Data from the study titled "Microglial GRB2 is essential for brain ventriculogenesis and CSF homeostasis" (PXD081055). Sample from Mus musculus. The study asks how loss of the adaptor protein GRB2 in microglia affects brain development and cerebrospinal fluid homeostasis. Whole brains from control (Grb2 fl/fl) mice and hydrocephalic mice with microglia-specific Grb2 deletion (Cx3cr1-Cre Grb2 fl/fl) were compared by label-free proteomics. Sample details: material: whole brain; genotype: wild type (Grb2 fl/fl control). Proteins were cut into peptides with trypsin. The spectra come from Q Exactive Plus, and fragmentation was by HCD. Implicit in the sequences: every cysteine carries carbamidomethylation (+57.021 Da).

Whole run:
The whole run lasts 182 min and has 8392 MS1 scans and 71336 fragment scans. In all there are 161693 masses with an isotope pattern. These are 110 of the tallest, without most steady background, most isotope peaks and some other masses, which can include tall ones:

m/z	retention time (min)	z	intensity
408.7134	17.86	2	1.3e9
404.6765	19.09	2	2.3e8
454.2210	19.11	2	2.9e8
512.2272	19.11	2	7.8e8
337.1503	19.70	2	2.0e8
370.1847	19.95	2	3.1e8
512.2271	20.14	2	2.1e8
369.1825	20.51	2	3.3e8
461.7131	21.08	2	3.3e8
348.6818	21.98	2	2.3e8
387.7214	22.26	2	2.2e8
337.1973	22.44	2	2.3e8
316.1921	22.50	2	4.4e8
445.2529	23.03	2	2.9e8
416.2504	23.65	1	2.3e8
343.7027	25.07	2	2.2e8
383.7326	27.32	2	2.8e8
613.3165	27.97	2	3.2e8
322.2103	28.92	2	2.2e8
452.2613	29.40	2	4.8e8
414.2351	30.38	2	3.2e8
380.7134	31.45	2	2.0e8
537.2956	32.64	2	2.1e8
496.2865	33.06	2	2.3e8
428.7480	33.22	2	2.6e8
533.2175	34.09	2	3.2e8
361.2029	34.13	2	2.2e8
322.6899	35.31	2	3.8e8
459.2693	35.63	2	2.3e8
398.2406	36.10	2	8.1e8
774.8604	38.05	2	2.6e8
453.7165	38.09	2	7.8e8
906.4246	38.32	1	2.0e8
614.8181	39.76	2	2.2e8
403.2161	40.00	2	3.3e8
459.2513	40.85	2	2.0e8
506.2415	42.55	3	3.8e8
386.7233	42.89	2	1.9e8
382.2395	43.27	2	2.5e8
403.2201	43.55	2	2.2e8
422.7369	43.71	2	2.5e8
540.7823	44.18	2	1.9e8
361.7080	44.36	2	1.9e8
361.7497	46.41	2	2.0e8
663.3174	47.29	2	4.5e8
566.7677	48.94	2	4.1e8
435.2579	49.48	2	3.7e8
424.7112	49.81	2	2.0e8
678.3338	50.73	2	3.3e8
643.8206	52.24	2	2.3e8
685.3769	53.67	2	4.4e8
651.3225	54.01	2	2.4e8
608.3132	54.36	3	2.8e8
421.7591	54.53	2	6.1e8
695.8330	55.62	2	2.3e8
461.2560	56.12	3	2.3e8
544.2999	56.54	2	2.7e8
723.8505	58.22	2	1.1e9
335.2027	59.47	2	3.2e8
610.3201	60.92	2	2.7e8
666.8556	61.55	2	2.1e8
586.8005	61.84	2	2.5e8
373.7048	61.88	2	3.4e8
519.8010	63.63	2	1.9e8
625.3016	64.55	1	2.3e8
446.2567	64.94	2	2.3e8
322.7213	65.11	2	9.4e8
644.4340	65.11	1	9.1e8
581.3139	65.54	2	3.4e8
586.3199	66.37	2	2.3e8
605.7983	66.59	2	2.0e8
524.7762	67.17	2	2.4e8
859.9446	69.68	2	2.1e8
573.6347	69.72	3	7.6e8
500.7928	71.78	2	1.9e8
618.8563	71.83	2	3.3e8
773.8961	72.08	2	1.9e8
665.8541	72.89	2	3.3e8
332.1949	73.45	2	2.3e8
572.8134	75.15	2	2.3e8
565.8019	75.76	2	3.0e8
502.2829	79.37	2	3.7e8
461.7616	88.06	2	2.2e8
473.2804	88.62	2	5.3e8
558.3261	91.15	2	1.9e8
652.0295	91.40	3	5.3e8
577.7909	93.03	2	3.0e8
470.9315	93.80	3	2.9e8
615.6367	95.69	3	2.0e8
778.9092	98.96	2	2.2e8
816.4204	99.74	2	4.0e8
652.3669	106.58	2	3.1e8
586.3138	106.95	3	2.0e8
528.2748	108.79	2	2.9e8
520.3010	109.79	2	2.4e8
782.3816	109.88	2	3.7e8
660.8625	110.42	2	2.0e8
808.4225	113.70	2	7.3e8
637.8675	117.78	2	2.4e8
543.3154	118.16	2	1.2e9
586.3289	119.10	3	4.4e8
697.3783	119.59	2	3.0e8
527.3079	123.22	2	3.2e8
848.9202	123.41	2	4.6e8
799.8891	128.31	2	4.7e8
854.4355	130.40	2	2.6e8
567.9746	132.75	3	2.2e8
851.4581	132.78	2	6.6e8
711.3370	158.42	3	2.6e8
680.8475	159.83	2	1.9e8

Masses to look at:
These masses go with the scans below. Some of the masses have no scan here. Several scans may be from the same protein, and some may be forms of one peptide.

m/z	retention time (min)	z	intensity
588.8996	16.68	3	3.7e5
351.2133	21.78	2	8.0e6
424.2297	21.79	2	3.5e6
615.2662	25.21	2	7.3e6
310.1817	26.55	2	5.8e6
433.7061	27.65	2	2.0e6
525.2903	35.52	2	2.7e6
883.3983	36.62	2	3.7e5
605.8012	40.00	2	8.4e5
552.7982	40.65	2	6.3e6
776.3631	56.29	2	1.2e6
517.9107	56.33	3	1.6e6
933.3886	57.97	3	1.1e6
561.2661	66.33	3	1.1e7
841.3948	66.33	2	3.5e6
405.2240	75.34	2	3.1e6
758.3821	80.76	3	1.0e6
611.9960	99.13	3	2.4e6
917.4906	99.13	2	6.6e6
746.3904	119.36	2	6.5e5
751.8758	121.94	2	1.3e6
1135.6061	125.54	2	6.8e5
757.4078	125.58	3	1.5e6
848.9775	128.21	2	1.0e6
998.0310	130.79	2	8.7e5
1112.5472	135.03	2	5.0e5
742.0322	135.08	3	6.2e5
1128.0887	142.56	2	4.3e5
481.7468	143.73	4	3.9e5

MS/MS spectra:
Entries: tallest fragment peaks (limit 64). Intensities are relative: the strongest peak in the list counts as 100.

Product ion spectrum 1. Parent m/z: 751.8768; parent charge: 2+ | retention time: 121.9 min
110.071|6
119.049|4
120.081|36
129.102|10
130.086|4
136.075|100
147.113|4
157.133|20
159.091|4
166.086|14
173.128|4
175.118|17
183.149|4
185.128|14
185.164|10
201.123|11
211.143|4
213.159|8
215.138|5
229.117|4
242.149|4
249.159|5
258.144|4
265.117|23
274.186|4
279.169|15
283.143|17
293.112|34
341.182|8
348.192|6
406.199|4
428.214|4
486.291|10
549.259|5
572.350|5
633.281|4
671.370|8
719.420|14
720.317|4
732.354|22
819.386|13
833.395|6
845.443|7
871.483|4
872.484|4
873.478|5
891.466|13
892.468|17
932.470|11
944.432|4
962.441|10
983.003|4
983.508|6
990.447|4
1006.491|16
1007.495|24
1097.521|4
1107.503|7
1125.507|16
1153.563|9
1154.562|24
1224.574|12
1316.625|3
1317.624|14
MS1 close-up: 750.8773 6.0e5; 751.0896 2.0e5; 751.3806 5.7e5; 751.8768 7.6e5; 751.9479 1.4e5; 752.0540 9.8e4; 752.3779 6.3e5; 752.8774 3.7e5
Annotation: immonium F 120.081, immonium Y 136.075, y1 166.086, a2 265.117, y2 279.169, b2 293.112, int. PDK 341.182, b3 406.199, int. SPDK 428.214, int. PDKEY 633.281, int. PDKEYV 732.354, b7 833.395, b8-H2O 944.432, b8 962.441, b9-H2O 1107.503, b9 1125.507, b10 1224.574
Interpretation: YEISPDKEYVLF (confidence 99%)

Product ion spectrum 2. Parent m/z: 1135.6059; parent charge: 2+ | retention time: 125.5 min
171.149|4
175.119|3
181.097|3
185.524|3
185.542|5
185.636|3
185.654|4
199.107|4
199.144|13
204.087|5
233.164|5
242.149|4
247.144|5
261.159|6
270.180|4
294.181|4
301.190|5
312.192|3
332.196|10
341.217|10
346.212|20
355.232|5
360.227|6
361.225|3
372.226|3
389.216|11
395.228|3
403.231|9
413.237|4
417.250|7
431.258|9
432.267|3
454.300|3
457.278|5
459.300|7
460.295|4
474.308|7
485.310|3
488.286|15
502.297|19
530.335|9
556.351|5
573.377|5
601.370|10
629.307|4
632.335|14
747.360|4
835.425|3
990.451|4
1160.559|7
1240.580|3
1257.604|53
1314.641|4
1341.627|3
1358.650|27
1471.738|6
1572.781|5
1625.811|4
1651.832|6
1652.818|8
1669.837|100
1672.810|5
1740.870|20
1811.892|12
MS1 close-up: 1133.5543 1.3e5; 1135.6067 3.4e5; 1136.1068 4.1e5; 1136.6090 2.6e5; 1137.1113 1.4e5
Annotation: a2 171.149, y1 175.119, int. PT-H2O 181.097, int. PT 199.107, b2 199.144, int. FI-CO 233.164, int. LQ 242.149, int. VF 247.144, int. FI 261.159, int. PTI-H2O 294.181, int. PTI 312.192, int. FIA 332.196, b3 346.212, int. VFI 360.227, int. FIAA 403.231, int. PTIT 413.237, b4 459.300, b5 530.335, a6 573.377, b6 601.370, y11++ 629.307, y5 632.335, y6 747.360, y15++ 835.425, y8 990.451, y10 1160.559, y11-NH3 1240.580, y11 1257.604, y12-NH3 1341.627, y12 1358.650, y13 1471.738, y14 1572.781, y15-H2O 1651.832, y15-NH3 1652.818, y15 1669.837, y16 1740.870, y17 1811.892
Interpretation: VVFIAAPTITPGLNEDESLQR (confidence 99%)

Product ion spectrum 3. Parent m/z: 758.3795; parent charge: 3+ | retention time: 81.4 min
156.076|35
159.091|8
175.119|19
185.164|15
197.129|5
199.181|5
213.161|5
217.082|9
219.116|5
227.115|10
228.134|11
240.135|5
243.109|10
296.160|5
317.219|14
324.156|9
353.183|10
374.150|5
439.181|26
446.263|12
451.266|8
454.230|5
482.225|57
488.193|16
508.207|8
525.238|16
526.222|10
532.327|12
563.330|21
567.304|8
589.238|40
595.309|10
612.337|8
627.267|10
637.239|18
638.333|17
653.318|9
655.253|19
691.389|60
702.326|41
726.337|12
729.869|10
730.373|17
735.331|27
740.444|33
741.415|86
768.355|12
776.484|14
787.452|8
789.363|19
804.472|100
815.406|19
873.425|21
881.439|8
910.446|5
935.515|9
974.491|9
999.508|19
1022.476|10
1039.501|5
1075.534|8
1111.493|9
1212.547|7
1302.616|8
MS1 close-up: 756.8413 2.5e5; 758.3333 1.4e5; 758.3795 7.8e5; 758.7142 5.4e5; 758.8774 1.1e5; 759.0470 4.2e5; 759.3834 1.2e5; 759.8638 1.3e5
Annotation: y1 156.076, a2 199.181, y2 227.115, int. PPE 324.156, y3 374.150, int. PPED 439.181, b8++ 451.266, y4 488.193, y5-CH4SO 525.238, b5 563.330, y5 589.238, int. PPEDSE 655.253, b6 691.389, y6 702.326, y13-H2O++ 726.337, b13++ 729.869, b13++ isotope 730.373, y13++ 735.331, b7-NH3 787.452, b7 804.472, y7 815.406
Interpretation: LIQHAQIPPEDSEIITNM[+15.9949]AH (confidence 99%)

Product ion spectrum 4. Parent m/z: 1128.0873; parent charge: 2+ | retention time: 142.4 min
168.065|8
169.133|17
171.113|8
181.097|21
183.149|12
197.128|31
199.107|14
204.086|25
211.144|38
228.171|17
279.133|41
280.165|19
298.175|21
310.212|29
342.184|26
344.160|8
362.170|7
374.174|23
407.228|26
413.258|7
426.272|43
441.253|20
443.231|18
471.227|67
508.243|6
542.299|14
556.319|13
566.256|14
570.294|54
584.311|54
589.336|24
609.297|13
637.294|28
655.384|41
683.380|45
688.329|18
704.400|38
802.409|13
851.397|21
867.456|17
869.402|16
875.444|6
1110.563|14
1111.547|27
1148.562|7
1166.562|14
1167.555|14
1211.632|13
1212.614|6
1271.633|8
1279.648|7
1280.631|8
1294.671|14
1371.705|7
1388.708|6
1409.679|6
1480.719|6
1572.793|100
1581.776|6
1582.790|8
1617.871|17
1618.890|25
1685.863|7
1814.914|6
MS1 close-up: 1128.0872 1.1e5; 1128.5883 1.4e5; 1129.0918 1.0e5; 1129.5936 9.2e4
Annotation: a2 169.133, b2 197.128, y2 279.133, int. PTV-H2O 280.165, int. PTV 298.175, b3 310.212, int. PLM 342.184, int. PTY-H2O 344.160, int. PTY 362.170, int. LME 374.174, y3 407.228, a4 413.258, int. PTVK 426.272, b4 441.253, int. PLME 471.227, a5 542.299, b5 570.294, int. PLMEL 584.311, y5-H2O 589.336, a6 655.384, b6 683.380, y6 704.400, y7 867.456, y11 1211.632, b12-H2O 1271.633, b13 1388.708, y14 1572.793, y15 1685.863, y16 1814.914
Interpretation: VPLMELPTYTGSVYPTVKPY (confidence 99%)

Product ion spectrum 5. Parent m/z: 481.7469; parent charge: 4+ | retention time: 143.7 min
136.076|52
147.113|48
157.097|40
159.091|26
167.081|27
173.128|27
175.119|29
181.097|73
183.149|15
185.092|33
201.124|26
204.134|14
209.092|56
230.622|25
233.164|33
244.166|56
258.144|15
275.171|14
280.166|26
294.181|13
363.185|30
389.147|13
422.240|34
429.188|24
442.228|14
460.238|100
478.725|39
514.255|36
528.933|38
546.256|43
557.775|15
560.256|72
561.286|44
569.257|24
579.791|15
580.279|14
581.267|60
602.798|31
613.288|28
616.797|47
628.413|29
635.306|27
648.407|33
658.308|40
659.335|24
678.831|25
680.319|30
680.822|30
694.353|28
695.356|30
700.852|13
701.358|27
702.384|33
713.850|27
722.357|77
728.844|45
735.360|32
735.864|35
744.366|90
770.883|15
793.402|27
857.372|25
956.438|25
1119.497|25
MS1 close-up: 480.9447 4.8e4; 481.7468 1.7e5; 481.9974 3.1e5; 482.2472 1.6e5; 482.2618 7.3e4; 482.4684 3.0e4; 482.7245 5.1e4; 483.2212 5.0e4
Annotation: immonium Y 136.076, y1 147.113, b2-H2O 209.092, y4++ 230.622, y2-H2O 258.144, y3 363.185, y4-H2O 442.228, y4 460.238, y5 561.286, y11-H2O++ 635.306, y12++ 700.852, y13-H2O++ 735.360, y13-H2O++ isotope 735.864, y13++ 744.366, b8-H2O 857.372, b9-H2O 956.438, b10-H2O 1119.497
Interpretation: EPLPSLEAVYLITPSEK plus a calcium ion in place of two protons (+37.947 Da), site not determined (confidence 40%)

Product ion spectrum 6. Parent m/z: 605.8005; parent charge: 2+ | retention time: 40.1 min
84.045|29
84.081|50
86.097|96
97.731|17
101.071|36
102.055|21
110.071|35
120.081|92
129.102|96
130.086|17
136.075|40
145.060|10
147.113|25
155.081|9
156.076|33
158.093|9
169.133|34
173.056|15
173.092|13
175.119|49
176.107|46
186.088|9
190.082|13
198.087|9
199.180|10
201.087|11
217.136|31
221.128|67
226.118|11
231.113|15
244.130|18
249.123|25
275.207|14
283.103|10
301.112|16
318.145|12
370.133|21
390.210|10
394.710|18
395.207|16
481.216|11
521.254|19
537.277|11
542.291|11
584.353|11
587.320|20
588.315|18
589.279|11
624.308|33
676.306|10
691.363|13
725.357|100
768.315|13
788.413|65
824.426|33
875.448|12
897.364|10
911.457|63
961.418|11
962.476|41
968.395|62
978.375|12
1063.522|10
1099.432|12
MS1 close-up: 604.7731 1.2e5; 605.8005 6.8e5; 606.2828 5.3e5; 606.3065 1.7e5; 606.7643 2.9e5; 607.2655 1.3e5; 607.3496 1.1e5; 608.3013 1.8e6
Annotation: immonium E-H2O 84.045, immonium K-NH3 84.081, immonium L/I 86.097, immonium E 102.055, immonium F 120.081, y1-H2O 129.102, y1-NH3 130.086, y1 147.113, a2 221.128, b2-H2O 231.113, b2 249.123, b3-H2O 318.145, y8++ 394.710, y5 521.254, y7 691.363, y8 788.413, y9 875.448, y10 962.476, y11 1063.522
Interpretation: FTSSPGLSTEGK (confidence 99%)

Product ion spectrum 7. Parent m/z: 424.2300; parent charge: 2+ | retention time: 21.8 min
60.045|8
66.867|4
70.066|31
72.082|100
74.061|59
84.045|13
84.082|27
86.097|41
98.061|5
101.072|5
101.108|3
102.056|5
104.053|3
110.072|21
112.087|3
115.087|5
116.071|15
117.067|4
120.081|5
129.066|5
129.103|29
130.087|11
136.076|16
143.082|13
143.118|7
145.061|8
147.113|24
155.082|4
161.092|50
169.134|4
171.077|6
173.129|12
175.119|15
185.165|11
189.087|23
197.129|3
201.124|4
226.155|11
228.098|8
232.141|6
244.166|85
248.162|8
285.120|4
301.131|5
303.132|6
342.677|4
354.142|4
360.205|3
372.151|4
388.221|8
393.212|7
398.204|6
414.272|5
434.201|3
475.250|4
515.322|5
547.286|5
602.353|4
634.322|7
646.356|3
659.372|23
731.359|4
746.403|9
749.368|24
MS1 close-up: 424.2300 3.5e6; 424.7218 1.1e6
Annotation: immonium S 60.045, immonium P 70.066, a1 74.061, immonium K-NH3 84.082, immonium L/I 86.097, immonium K 101.108, int. SG-CO 117.067, y1-H2O 129.103, y1-NH3 130.087, int. SG 145.061, y1 147.113, a2 161.092, b2-H2O 171.077, b2 189.087, y2-H2O 226.155, b3-H2O 228.098, y2 244.166, int. GSTG 303.132, y4 414.272, y5 515.322, y6 602.353, y7 659.372, y8 746.403
Interpretation: TSGSTGIPK (confidence 99%)

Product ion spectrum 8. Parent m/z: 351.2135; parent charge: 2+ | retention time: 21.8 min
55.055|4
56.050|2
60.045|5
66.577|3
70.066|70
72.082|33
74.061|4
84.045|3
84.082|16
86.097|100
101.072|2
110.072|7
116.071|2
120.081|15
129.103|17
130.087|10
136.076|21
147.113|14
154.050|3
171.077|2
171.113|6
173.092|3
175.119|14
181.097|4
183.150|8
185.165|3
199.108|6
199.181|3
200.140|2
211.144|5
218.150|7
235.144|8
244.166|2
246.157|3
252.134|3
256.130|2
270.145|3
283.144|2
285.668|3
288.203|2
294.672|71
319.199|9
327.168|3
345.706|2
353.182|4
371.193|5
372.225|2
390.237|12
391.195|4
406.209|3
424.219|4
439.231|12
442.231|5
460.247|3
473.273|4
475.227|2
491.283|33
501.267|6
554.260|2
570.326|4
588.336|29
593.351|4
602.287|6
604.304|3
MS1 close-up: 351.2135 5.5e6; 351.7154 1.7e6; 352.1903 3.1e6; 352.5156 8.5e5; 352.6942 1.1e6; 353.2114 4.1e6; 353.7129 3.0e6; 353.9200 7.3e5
Annotation: immonium P 70.066, immonium T 74.061, immonium K-NH3 84.082, immonium L/I 86.097, y1-H2O 129.103, y1-NH3 130.087, y1 147.113, int. PT-CO 171.113, int. TA 173.092, int. PT-H2O 181.097, a2 183.150, int. PT 199.108, y2-H2O 200.140, b2 211.144, y2 218.150, int. PTA-H2O 252.134, int. PTA 270.145, y6-H2O++ 285.668, y6++ 294.672, y3 319.199, int. PTAT 371.193, y4-H2O 372.225, y4 390.237, int. PTATA 442.231, y5-H2O 473.273, y5 491.283, y6-H2O 570.326, y6 588.336
Interpretation: LPTATAK (confidence 99%)

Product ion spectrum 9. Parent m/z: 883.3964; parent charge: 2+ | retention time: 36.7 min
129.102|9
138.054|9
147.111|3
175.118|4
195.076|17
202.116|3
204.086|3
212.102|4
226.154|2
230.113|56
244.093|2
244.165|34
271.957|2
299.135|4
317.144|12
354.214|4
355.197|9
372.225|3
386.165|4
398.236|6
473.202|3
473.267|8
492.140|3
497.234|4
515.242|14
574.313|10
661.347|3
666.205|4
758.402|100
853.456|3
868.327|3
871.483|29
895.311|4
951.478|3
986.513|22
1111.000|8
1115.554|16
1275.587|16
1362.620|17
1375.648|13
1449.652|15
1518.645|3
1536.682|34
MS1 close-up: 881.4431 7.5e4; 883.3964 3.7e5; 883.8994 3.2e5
Annotation: y1-H2O 129.102, y1 147.111, a2 202.116, b2-H2O 212.102, y2-H2O 226.154, b2 230.113, y2 244.165, b3-H2O 299.135, b3 317.144, y3-H2O 354.214, y3-NH3 355.197, y3 372.225, b4-H2O 386.165, b5-H2O 473.202, y4 473.267, int. SCED 492.140, int. PSTTQ 515.242, y5 574.313, y6 661.347, y7 758.402, y8 871.483, b8 895.311, y9 986.513, y10 1115.554, y11 1275.587, y12 1362.620, y13 1449.652, y14 1536.682
Interpretation: TQSSSCEDLPSTTQPK (confidence 99%)

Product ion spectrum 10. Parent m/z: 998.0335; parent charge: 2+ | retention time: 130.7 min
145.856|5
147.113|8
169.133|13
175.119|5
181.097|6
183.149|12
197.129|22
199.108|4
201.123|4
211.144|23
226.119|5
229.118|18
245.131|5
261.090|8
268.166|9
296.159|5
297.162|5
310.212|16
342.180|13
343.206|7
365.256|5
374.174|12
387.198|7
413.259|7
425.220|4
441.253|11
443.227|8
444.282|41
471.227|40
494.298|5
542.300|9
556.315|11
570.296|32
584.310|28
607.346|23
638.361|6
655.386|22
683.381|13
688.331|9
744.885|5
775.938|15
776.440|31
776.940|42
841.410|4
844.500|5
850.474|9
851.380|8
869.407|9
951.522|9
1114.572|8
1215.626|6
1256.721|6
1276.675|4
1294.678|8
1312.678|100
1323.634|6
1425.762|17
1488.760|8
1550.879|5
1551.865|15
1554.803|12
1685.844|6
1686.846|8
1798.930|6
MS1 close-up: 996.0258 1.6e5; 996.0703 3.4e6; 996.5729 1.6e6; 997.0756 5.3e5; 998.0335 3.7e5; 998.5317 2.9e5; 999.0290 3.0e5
Relative to scan 4, this peptide measures about 260.11 Da lighter. Shared peaks include that scan's b2, b3, b4, b5 and b6. Shifted by that mass: scan 4's y6 to 444.282 (y4 here), y7 to 607.346 (y5 here), y11 to 951.522 (y9 here), y14 to 1312.678 (y12 here), y15 to 1425.762 (y13 here).
Annotation: y1 147.113, a2 169.133, int. PT-H2O 181.097, int. PL-CO 183.149, b2 197.129, int. PT 199.108, int. TV 201.123, int. PL 211.144, int. LM 245.131, int. ME 261.090, b3 310.212, int. LME 374.174, a4 413.259, b4 441.253, y4 444.282, int. PLME 471.227, a5 542.300, b5 570.296, int. PLMEL 584.310, y5 607.346, a6 655.386, b6 683.381, y8 850.474, y9 951.522, y10 1114.572, y11 1215.626, y12-H2O 1294.678, y12 1312.678, y13 1425.762, y14 1554.803, y15 1685.844, y15 isotope 1686.846, y16 1798.930
Interpretation: VPLMELPTYTGSVYPTVK (confidence 99%)

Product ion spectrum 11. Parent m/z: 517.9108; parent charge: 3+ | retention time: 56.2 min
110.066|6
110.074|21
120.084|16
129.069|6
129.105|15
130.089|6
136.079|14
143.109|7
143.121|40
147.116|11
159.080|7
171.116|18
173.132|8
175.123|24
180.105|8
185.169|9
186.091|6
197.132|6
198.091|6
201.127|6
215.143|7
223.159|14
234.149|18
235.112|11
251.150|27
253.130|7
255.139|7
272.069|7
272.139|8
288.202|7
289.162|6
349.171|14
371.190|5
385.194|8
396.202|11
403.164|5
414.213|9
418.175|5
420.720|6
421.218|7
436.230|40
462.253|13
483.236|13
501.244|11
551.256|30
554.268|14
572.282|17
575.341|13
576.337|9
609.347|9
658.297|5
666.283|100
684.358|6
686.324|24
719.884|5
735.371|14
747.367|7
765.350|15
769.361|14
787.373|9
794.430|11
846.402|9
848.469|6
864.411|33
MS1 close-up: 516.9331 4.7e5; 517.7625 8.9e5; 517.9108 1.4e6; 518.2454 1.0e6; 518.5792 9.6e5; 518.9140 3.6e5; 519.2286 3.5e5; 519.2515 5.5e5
Annotation: b2 251.150, y2 289.162, b3-H2O 396.202, b3 414.213, y3 436.230, b4-H2O 483.236, b4 501.244, y4 551.256, b5-H2O 554.268, b5 572.282, y5 666.283, b6 686.324, y6 765.350, b7-H2O 769.361, b7 787.373
Interpretation: HLYSANTVDDFNR (confidence 99%)

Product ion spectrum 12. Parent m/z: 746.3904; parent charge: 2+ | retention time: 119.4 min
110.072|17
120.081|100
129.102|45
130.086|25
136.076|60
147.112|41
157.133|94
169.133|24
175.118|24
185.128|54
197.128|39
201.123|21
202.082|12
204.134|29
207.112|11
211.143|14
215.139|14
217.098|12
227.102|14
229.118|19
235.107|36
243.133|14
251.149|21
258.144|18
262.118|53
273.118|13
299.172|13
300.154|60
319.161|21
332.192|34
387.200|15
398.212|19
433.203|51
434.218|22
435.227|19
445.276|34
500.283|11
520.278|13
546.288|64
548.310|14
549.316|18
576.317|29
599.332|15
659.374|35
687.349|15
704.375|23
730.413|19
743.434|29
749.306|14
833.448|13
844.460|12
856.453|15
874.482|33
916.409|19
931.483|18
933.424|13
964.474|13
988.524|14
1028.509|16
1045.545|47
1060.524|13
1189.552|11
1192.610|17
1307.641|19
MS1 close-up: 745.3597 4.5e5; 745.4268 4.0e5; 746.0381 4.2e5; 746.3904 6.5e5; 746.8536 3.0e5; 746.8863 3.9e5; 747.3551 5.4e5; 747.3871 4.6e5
Annotation: immonium F 120.081, y1-H2O 129.102, y1-NH3 130.086, y1 147.112, a2 157.133, b2 185.128, int. LD-CO 201.123, int. LD 229.118, y2-NH3 258.144, int. GLQ 299.172, b3 300.154, y3 332.192, y4 445.276, y5 576.317, y6-NH3 687.349, y6 704.375, y8 874.482, y9 988.524, y10-NH3 1028.509, y10 1045.545, y11 1192.610, y12 1307.641
Interpretation: ALDFGNGLQMLGQK (confidence 90%)

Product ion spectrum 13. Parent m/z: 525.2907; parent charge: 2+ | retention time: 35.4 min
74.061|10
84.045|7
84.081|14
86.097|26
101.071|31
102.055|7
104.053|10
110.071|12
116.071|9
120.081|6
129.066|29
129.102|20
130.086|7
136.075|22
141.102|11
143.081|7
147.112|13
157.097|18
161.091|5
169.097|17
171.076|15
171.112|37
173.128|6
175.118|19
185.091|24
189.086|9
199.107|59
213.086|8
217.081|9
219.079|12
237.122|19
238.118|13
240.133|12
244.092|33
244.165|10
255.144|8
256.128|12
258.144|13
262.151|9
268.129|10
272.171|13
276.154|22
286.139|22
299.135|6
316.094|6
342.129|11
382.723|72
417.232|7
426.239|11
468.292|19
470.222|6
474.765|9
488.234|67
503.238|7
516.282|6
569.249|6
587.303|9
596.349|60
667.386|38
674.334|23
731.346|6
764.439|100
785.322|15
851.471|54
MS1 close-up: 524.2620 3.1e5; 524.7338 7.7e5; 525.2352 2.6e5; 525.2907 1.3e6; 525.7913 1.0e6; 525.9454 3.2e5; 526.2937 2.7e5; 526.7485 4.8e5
Annotation: a1 74.061, int. AG-CO 101.071, int. AG 129.066, int. PA-CO 141.102, int. AA 143.081, int. PS-CO 157.097, int. PA 169.097, a2 171.112, y1 175.118, int. PS 185.091, b2 199.107, int. SPA-H2O 238.118, int. PAA 240.133, y2-NH3 255.144, int. SPA 256.128, a3 258.144, b3-H2O 268.129, y2 272.171, b3 286.139, y8++ 382.723, y9-H2O++ 417.232, y9++ 426.239, y4 468.292, y10++ 474.765, prec-H2O++ 516.282, y6 596.349, y7 667.386, y8 764.439, y9 851.471
Interpretation: TPSPAAGPVPR (confidence 99%)

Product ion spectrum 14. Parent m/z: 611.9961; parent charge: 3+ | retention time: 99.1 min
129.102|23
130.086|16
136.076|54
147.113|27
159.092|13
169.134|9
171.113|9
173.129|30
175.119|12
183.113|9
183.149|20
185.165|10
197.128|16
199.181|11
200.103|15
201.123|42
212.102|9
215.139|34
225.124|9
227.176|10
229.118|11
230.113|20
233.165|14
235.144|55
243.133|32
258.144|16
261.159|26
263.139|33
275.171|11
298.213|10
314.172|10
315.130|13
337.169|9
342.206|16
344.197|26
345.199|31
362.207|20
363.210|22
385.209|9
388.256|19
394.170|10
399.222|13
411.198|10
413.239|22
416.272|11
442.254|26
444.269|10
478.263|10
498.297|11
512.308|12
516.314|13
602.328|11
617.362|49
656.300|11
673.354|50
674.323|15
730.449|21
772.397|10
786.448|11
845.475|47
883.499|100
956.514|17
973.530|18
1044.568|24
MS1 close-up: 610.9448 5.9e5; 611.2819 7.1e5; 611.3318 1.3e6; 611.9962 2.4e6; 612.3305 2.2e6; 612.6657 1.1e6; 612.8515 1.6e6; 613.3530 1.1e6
Annotation: y1-H2O 129.102, y1-NH3 130.086, immonium Y 136.076, y1 147.113, a2 235.144, y2-NH3 258.144, b2 263.139, y2 275.171, int. AQD 315.130, b3-H2O 344.197, b3 362.207, y3 388.256, y8-H2O++ 478.263, y4 516.314, y5 617.362, y6 730.449, b8-H2O 772.397, y7 845.475, y8-NH3 956.514, y8 973.530, y9 1044.568
Interpretation: VYVGNASVAQDITQLQK (confidence 99%)

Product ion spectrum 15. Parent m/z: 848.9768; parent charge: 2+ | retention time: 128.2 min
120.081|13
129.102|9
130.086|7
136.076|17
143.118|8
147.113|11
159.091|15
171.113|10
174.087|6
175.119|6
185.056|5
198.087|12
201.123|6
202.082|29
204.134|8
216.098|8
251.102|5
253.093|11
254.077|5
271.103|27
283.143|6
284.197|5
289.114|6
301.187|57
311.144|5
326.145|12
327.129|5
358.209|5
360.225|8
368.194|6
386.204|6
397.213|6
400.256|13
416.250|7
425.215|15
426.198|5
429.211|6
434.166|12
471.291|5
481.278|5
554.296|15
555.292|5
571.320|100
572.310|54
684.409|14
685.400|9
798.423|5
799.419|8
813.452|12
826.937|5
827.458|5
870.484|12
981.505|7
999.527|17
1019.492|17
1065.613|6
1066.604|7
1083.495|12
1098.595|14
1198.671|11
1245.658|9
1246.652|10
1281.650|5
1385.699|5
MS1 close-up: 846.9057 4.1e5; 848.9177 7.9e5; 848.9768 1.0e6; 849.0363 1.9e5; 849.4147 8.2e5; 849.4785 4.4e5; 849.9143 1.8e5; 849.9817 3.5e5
Annotation: y1-H2O 129.102, y1-NH3 130.086, y1 147.113, b3-H2O 198.087, y2 204.134, b3 216.098, int. LGI 284.197, y3 301.187, a5 358.209, b5-H2O 368.194, b5 386.204, y4 400.256, b6-H2O 481.278, y12 1198.671
Interpretation: GSALGIGAVEESLIVPGK (confidence 90%)
Probable co-eluting peptide: NSSYFVEWIPNNVK/2 at m/z 848.92, with b2 202.082, b3 289.114, y3 360.225, y5 571.320, y6 684.409, y7 870.484, y8 999.527, y9 1098.595, y10 1245.658

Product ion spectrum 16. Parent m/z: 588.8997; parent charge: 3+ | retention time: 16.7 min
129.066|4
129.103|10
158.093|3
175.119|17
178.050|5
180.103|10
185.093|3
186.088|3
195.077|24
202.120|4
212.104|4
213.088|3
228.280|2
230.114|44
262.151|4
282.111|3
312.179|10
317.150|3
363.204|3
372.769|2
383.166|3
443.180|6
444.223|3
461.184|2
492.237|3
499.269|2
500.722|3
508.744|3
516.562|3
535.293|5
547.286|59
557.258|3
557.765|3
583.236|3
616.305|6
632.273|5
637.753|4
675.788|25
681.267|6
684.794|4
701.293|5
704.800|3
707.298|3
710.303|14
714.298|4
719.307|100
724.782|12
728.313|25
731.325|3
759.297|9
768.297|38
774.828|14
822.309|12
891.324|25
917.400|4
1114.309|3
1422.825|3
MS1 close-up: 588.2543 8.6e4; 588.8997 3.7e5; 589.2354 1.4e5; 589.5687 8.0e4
Annotation: y1-NH3 158.093, y1 175.119, int. PS 185.093, a2 202.120, b2-H2O 212.104, b2-NH3 213.088, b2 230.114, y2 262.151, b3 317.150, y3 363.204, y8-H3PO4++ 444.223, y9-H3PO4++ 508.744, y5 547.286, prec-NH3+++ 583.236, y6-H3PO4 616.305, y11-H3PO4++ 632.273, y10++ 637.753, y12-H3PO4++ 675.788, y11++ 681.267, y6 714.298, y13-H3PO4++ 719.307, y12++ 724.782, y7-H3PO4 731.325, y13-H2O++ 759.297, y13++ 768.297
Interpretation: TQSSSCERDS[+79.9663]PSTSR (confidence 99%)

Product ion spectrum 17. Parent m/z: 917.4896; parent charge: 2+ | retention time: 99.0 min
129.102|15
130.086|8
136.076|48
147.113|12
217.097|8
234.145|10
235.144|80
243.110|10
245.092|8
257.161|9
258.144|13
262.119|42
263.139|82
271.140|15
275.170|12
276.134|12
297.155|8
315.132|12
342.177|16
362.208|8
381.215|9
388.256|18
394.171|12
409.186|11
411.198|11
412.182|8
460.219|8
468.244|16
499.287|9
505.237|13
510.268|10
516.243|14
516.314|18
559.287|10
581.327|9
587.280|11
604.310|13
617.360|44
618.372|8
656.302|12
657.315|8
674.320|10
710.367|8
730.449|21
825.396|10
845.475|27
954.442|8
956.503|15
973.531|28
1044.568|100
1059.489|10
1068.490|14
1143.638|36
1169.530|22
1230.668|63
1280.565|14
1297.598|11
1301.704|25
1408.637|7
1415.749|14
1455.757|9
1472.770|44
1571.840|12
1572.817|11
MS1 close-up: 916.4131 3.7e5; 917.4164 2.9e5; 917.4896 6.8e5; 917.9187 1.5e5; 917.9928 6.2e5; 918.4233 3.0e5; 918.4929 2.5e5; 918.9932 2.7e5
The same neutral mass as scan 14, at another charge and at about the same time. The peaks in common include scan 14's y2, y3, y4, y5, y6, y7, y8 and y9.
Annotation: y1-H2O 129.102, y1-NH3 130.086, immonium Y 136.076, y1 147.113, a2 235.144, int. GNA 243.110, y2-H2O 257.161, y2-NH3 258.144, b2 263.139, int. VGN 271.140, y2 275.170, int. AQD 315.132, int. VGNA 342.177, b3 362.208, y3 388.256, y4-NH3 499.287, b5-NH3 516.243, y4 516.314, b6-NH3 587.280, b6 604.310, y5 617.360, b7-NH3 674.320, y6 730.449, y7 845.475, y8-NH3 956.503, y8 973.531, y9 1044.568, y10 1143.638, y11 1230.668, y12 1301.704, y13 1415.749, y14-NH3 1455.757, y14 1472.770, y15 1571.840
Interpretation: VYVGNASVAQDITQLQK (confidence 99%)

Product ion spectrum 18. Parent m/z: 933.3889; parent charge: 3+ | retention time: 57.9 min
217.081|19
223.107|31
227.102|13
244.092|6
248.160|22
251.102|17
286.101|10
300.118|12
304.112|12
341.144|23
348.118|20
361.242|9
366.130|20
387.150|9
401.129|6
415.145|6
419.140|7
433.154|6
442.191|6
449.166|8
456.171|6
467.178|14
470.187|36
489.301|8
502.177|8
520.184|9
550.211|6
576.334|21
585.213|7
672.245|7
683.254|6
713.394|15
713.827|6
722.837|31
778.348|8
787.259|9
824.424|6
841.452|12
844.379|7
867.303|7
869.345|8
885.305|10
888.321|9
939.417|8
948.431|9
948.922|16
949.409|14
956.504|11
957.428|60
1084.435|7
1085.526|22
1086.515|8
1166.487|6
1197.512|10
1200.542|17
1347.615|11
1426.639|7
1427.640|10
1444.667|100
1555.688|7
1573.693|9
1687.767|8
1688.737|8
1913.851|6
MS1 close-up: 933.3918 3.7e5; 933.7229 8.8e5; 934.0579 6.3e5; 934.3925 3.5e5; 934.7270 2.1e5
Annotation: int. DT 217.081, a2 223.107, int. PE 227.102, int. EN 244.092, y2 248.160, b2 251.102, int. SDT-H2O 286.101, int. SDP 300.118, int. SDT 304.112, int. PEN 341.144, b3-H2O 348.118, y3 361.242, b3 366.130, int. DSDP 415.145, int. TDSD 419.140, int. DTTD 433.154, b4-H2O 449.166, int. DPEN 456.171, b4 467.178, int. PENE 470.187, y4 489.301, b5-H2O 550.211, y5 576.334, b6 683.254, y6 713.394, y12-H2O++ 713.827, y12++ 722.837, y13-H2O++ 778.348, y7-NH3 824.424, y7 841.452, y14++ 844.379, b8-H2O 867.303, b8 885.305, y16-H2O++ 948.431, y16-NH3++ 948.922, y16++ 957.428, y9 1085.526, y20++ 1166.487, y10 1200.542, y11 1347.615, y12-H2O 1426.639, y12-NH3 1427.640, y12 1444.667, y13-H2O 1555.688, y13 1573.693, y14 1687.767, y16 1913.851
Interpretation: YSDTTDSDPENEPFDEDQHSQITK (confidence 99%)

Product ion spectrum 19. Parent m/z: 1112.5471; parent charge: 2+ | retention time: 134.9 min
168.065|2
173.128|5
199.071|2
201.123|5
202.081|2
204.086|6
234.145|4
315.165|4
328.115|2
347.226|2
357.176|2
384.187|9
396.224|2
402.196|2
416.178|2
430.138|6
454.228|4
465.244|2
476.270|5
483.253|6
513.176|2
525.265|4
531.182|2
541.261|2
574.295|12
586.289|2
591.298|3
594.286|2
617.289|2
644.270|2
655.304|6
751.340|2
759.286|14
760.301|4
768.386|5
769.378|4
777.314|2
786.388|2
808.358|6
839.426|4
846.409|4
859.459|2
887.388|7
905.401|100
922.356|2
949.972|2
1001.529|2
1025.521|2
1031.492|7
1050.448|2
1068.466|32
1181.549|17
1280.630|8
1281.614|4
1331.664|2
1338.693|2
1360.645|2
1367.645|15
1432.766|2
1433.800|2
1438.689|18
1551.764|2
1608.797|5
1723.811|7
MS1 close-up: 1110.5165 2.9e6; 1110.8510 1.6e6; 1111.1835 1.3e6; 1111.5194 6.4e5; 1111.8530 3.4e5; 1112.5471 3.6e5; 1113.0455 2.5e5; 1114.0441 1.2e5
Annotation: a2 173.128, b2 201.123, int. NS 202.081, b3 315.165, int. DGLA 357.176, b4-H2O 384.187, b4 402.196, int. NSVD 416.178, int. PGCD 430.138, y4 476.270, b5-H2O 483.253, int. PGCDT 531.182, y5 591.298, int. PGCDTL 644.270, b7-H2O 655.304, y6 751.340, b8-H2O 768.386, b8-NH3 769.378, b8 786.388, y7 808.358, b9-H2O 839.426, y8-H2O 887.388, y8 905.401, b11-H2O 1025.521, y9-H2O 1050.448, y9 1068.466, y10 1181.549, y11 1280.630, y12 1367.645, y13 1438.689, y14 1551.764, y15 1608.797, y16 1723.811
Interpretation: SINSVDGLASVLYPGCDTLDK (confidence 99%)

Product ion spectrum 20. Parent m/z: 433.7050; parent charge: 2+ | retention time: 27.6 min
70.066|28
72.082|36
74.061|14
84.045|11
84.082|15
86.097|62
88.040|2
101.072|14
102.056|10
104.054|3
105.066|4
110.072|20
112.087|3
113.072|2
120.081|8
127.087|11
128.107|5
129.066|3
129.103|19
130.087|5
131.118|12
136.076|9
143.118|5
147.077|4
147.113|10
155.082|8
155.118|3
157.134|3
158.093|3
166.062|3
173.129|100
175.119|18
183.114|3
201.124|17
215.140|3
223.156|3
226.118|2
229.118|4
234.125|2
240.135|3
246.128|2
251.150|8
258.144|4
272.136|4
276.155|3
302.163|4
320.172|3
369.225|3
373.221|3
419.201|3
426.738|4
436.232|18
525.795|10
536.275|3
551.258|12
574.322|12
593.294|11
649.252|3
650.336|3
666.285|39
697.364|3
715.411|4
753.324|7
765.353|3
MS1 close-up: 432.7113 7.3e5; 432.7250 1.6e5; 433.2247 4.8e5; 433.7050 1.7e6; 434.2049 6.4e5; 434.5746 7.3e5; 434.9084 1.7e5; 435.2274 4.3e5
Compared with scan 11, the neutral mass is about 685.32 Da lighter. The peaks in common include that scan's y3, y4, y5 and y6.
Annotation: immonium V 72.082, a1 74.061, immonium D 88.040, immonium R-NH3 112.087, immonium F 120.081, y1-NH3 158.093, a2 173.129, y1 175.119, b2-H2O 183.114, b2 201.124, y2-NH3 272.136, y3-NH3 419.201, y3 436.232, y4 551.258, y5-NH3 649.252, y5 666.285, y6 765.353
Interpretation: TVDDFNR (confidence 99%)

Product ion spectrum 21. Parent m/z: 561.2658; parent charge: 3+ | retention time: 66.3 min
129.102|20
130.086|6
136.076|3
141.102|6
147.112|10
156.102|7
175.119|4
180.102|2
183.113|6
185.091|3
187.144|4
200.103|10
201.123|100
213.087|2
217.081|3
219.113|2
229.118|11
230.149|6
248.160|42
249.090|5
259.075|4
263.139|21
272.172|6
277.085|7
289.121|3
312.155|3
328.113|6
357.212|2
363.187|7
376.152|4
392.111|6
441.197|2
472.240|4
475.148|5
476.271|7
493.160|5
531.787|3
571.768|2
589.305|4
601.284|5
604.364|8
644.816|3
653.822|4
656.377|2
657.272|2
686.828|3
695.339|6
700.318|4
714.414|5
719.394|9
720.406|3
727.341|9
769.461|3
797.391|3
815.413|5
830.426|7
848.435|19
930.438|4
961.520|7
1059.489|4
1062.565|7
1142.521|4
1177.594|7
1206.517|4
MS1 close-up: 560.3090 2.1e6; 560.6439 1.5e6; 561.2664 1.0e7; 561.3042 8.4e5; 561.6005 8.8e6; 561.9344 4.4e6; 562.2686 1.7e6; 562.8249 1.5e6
Annotation: y1-H2O 129.102, y1-NH3 130.086, y1 147.112, a2 201.123, int. DT 217.081, b2 229.118, y2-H2O 230.149, y2 248.160, int. M[+15.9949]E-CO 249.090, int. M[+15.9949]E-H2O 259.075, int. M[+15.9949]E 277.085, b3-CH4SO 312.155, int. DKL 357.212, y3 363.187, b3 376.152, int. M[+15.9949]ED 392.111, b4-CH4SO 441.197, int. DKLD 472.240, y4 476.271, int. M[+15.9949]EDT 493.160, y9++ 531.787, y10++ 589.305, y5 604.364, y11-H2O++ 644.816, y11++ 653.822, b6-CH4SO 657.272, y12-CH4SO++ 695.339, y6 719.394, y12++ 727.341, y7-H2O 830.426, y7 848.435, y8 961.520, y9 1062.565, b10-CH4SO 1142.521, y10 1177.594, b10 1206.517
Interpretation: DIM[+15.9949]EDTIEDKLDTK (confidence 99%)

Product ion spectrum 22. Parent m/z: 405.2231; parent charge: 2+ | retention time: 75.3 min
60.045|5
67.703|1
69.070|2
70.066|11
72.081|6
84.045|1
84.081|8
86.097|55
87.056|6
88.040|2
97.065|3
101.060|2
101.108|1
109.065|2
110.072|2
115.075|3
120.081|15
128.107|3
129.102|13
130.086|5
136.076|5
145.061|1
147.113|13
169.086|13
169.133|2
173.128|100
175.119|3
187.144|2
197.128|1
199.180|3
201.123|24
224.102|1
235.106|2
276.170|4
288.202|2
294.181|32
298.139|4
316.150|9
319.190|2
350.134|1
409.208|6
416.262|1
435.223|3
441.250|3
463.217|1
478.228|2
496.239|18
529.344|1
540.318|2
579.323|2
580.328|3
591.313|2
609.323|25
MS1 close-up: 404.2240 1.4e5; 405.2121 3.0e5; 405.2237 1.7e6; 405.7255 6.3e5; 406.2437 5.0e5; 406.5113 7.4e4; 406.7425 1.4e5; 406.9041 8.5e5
Annotation: a1 60.045, immonium K-NH3 84.081, immonium L/I 86.097, immonium D 88.040, immonium K 101.108, immonium F 120.081, y1-H2O 129.102, y1-NH3 130.086, y1 147.113, a2 173.128, b2 201.123, y2-H2O 276.170, y2 294.181, int. ISD-H2O 298.139, int. ISD 316.150, int. SDF 350.134, y3 409.208, int. ISDF 463.217, y4-H2O 478.228, y4 496.239, y5-H2O 591.313, y5 609.323
Interpretation: SLISDFK (confidence 98%)

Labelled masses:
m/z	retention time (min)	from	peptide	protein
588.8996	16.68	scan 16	TQSSSCERDS[+79.9663]PSTSR	Cask
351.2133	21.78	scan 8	LPTATAK	Dpp6
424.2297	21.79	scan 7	TSGSTGIPK	Acsl3
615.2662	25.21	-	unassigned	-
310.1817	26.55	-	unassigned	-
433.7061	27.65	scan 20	TVDDFNR	Dpp6
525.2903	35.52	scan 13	TPSPAAGPVPR	Plcl2
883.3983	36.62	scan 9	TQSSSCEDLPSTTQPK	a variant or close relative of Cask
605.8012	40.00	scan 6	FTSSPGLSTEGK	a variant or close relative of Cask
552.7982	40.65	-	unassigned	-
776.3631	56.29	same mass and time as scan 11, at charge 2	HLYSANTVDDFNR	Dpp6
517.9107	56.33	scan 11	HLYSANTVDDFNR	Dpp6
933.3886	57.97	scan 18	YSDTTDSDPENEPFDEDQHSQITK	Pten
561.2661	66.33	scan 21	DIM[+15.9949]EDTIEDKLDTK	Stxbp1
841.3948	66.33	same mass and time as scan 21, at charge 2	DIM[+15.9949]EDTIEDKLDTK	Stxbp1
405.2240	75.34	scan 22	SLISDFK	Stxbp1 (or a close relative)
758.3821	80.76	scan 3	LIQHAQIPPEDSEIITNM[+15.9949]AH	Stxbp1
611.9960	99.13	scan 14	VYVGNASVAQDITQLQK	Dusp3
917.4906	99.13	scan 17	VYVGNASVAQDITQLQK	Dusp3
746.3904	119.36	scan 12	ALDFGNGLQMLGQK	Acsl3
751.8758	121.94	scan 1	YEISPDKEYVLF	Dpp6
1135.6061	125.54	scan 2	VVFIAAPTITPGLNEDESLQR	Cask
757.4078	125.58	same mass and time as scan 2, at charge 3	VVFIAAPTITPGLNEDESLQR	Cask
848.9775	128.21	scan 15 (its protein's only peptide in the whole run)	GSALGIGAVEESLIVPGK	Rap1gap (rests on one peptide)
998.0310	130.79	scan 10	VPLMELPTYTGSVYPTVK	Dpp6
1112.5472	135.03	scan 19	SINSVDGLASVLYPGCDTLDK	Acsl3
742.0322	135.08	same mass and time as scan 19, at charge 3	SINSVDGLASVLYPGCDTLDK	Acsl3
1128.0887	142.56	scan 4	VPLMELPTYTGSVYPTVKPY	Dpp6
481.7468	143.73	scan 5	EPLPSLEAVYLITPSEK and a calcium ion in place of two protons (+37.947 Da), position not fixed by the fragments (only a guess)	Stxbp1, if the peptide is right

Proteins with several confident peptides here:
- Scans 1, 4, 8, 10, 11 and 20: 6 peptides of A-type potassium channel modulatory protein DPP6 (Dpp6, Q9Z218). These scans cover residues 131-142, 262-281, 452-464 and 792-798 of its 804 residues.
- Scans 2, 6, 9 and 16: 4 peptides of Peripheral plasma membrane protein CASK (Cask, O70589) or of its close relatives.
- Scans 3, 21 and 22: 3 peptides of Syntaxin-binding protein 1 (Stxbp1, O08599). These scans cover residues 86-92, 426-445 and 484-497 of its 594 residues. 1 of the peptides could also come from a close relative. Scan 5 may belong here too.
- Scans 7, 12 and 19: 3 peptides of Fatty acid CoA ligase Acsl3 (Acsl3, Q9CZW4). These scans cover residues 70-90, 144-157 and 287-295 of its 720 residues.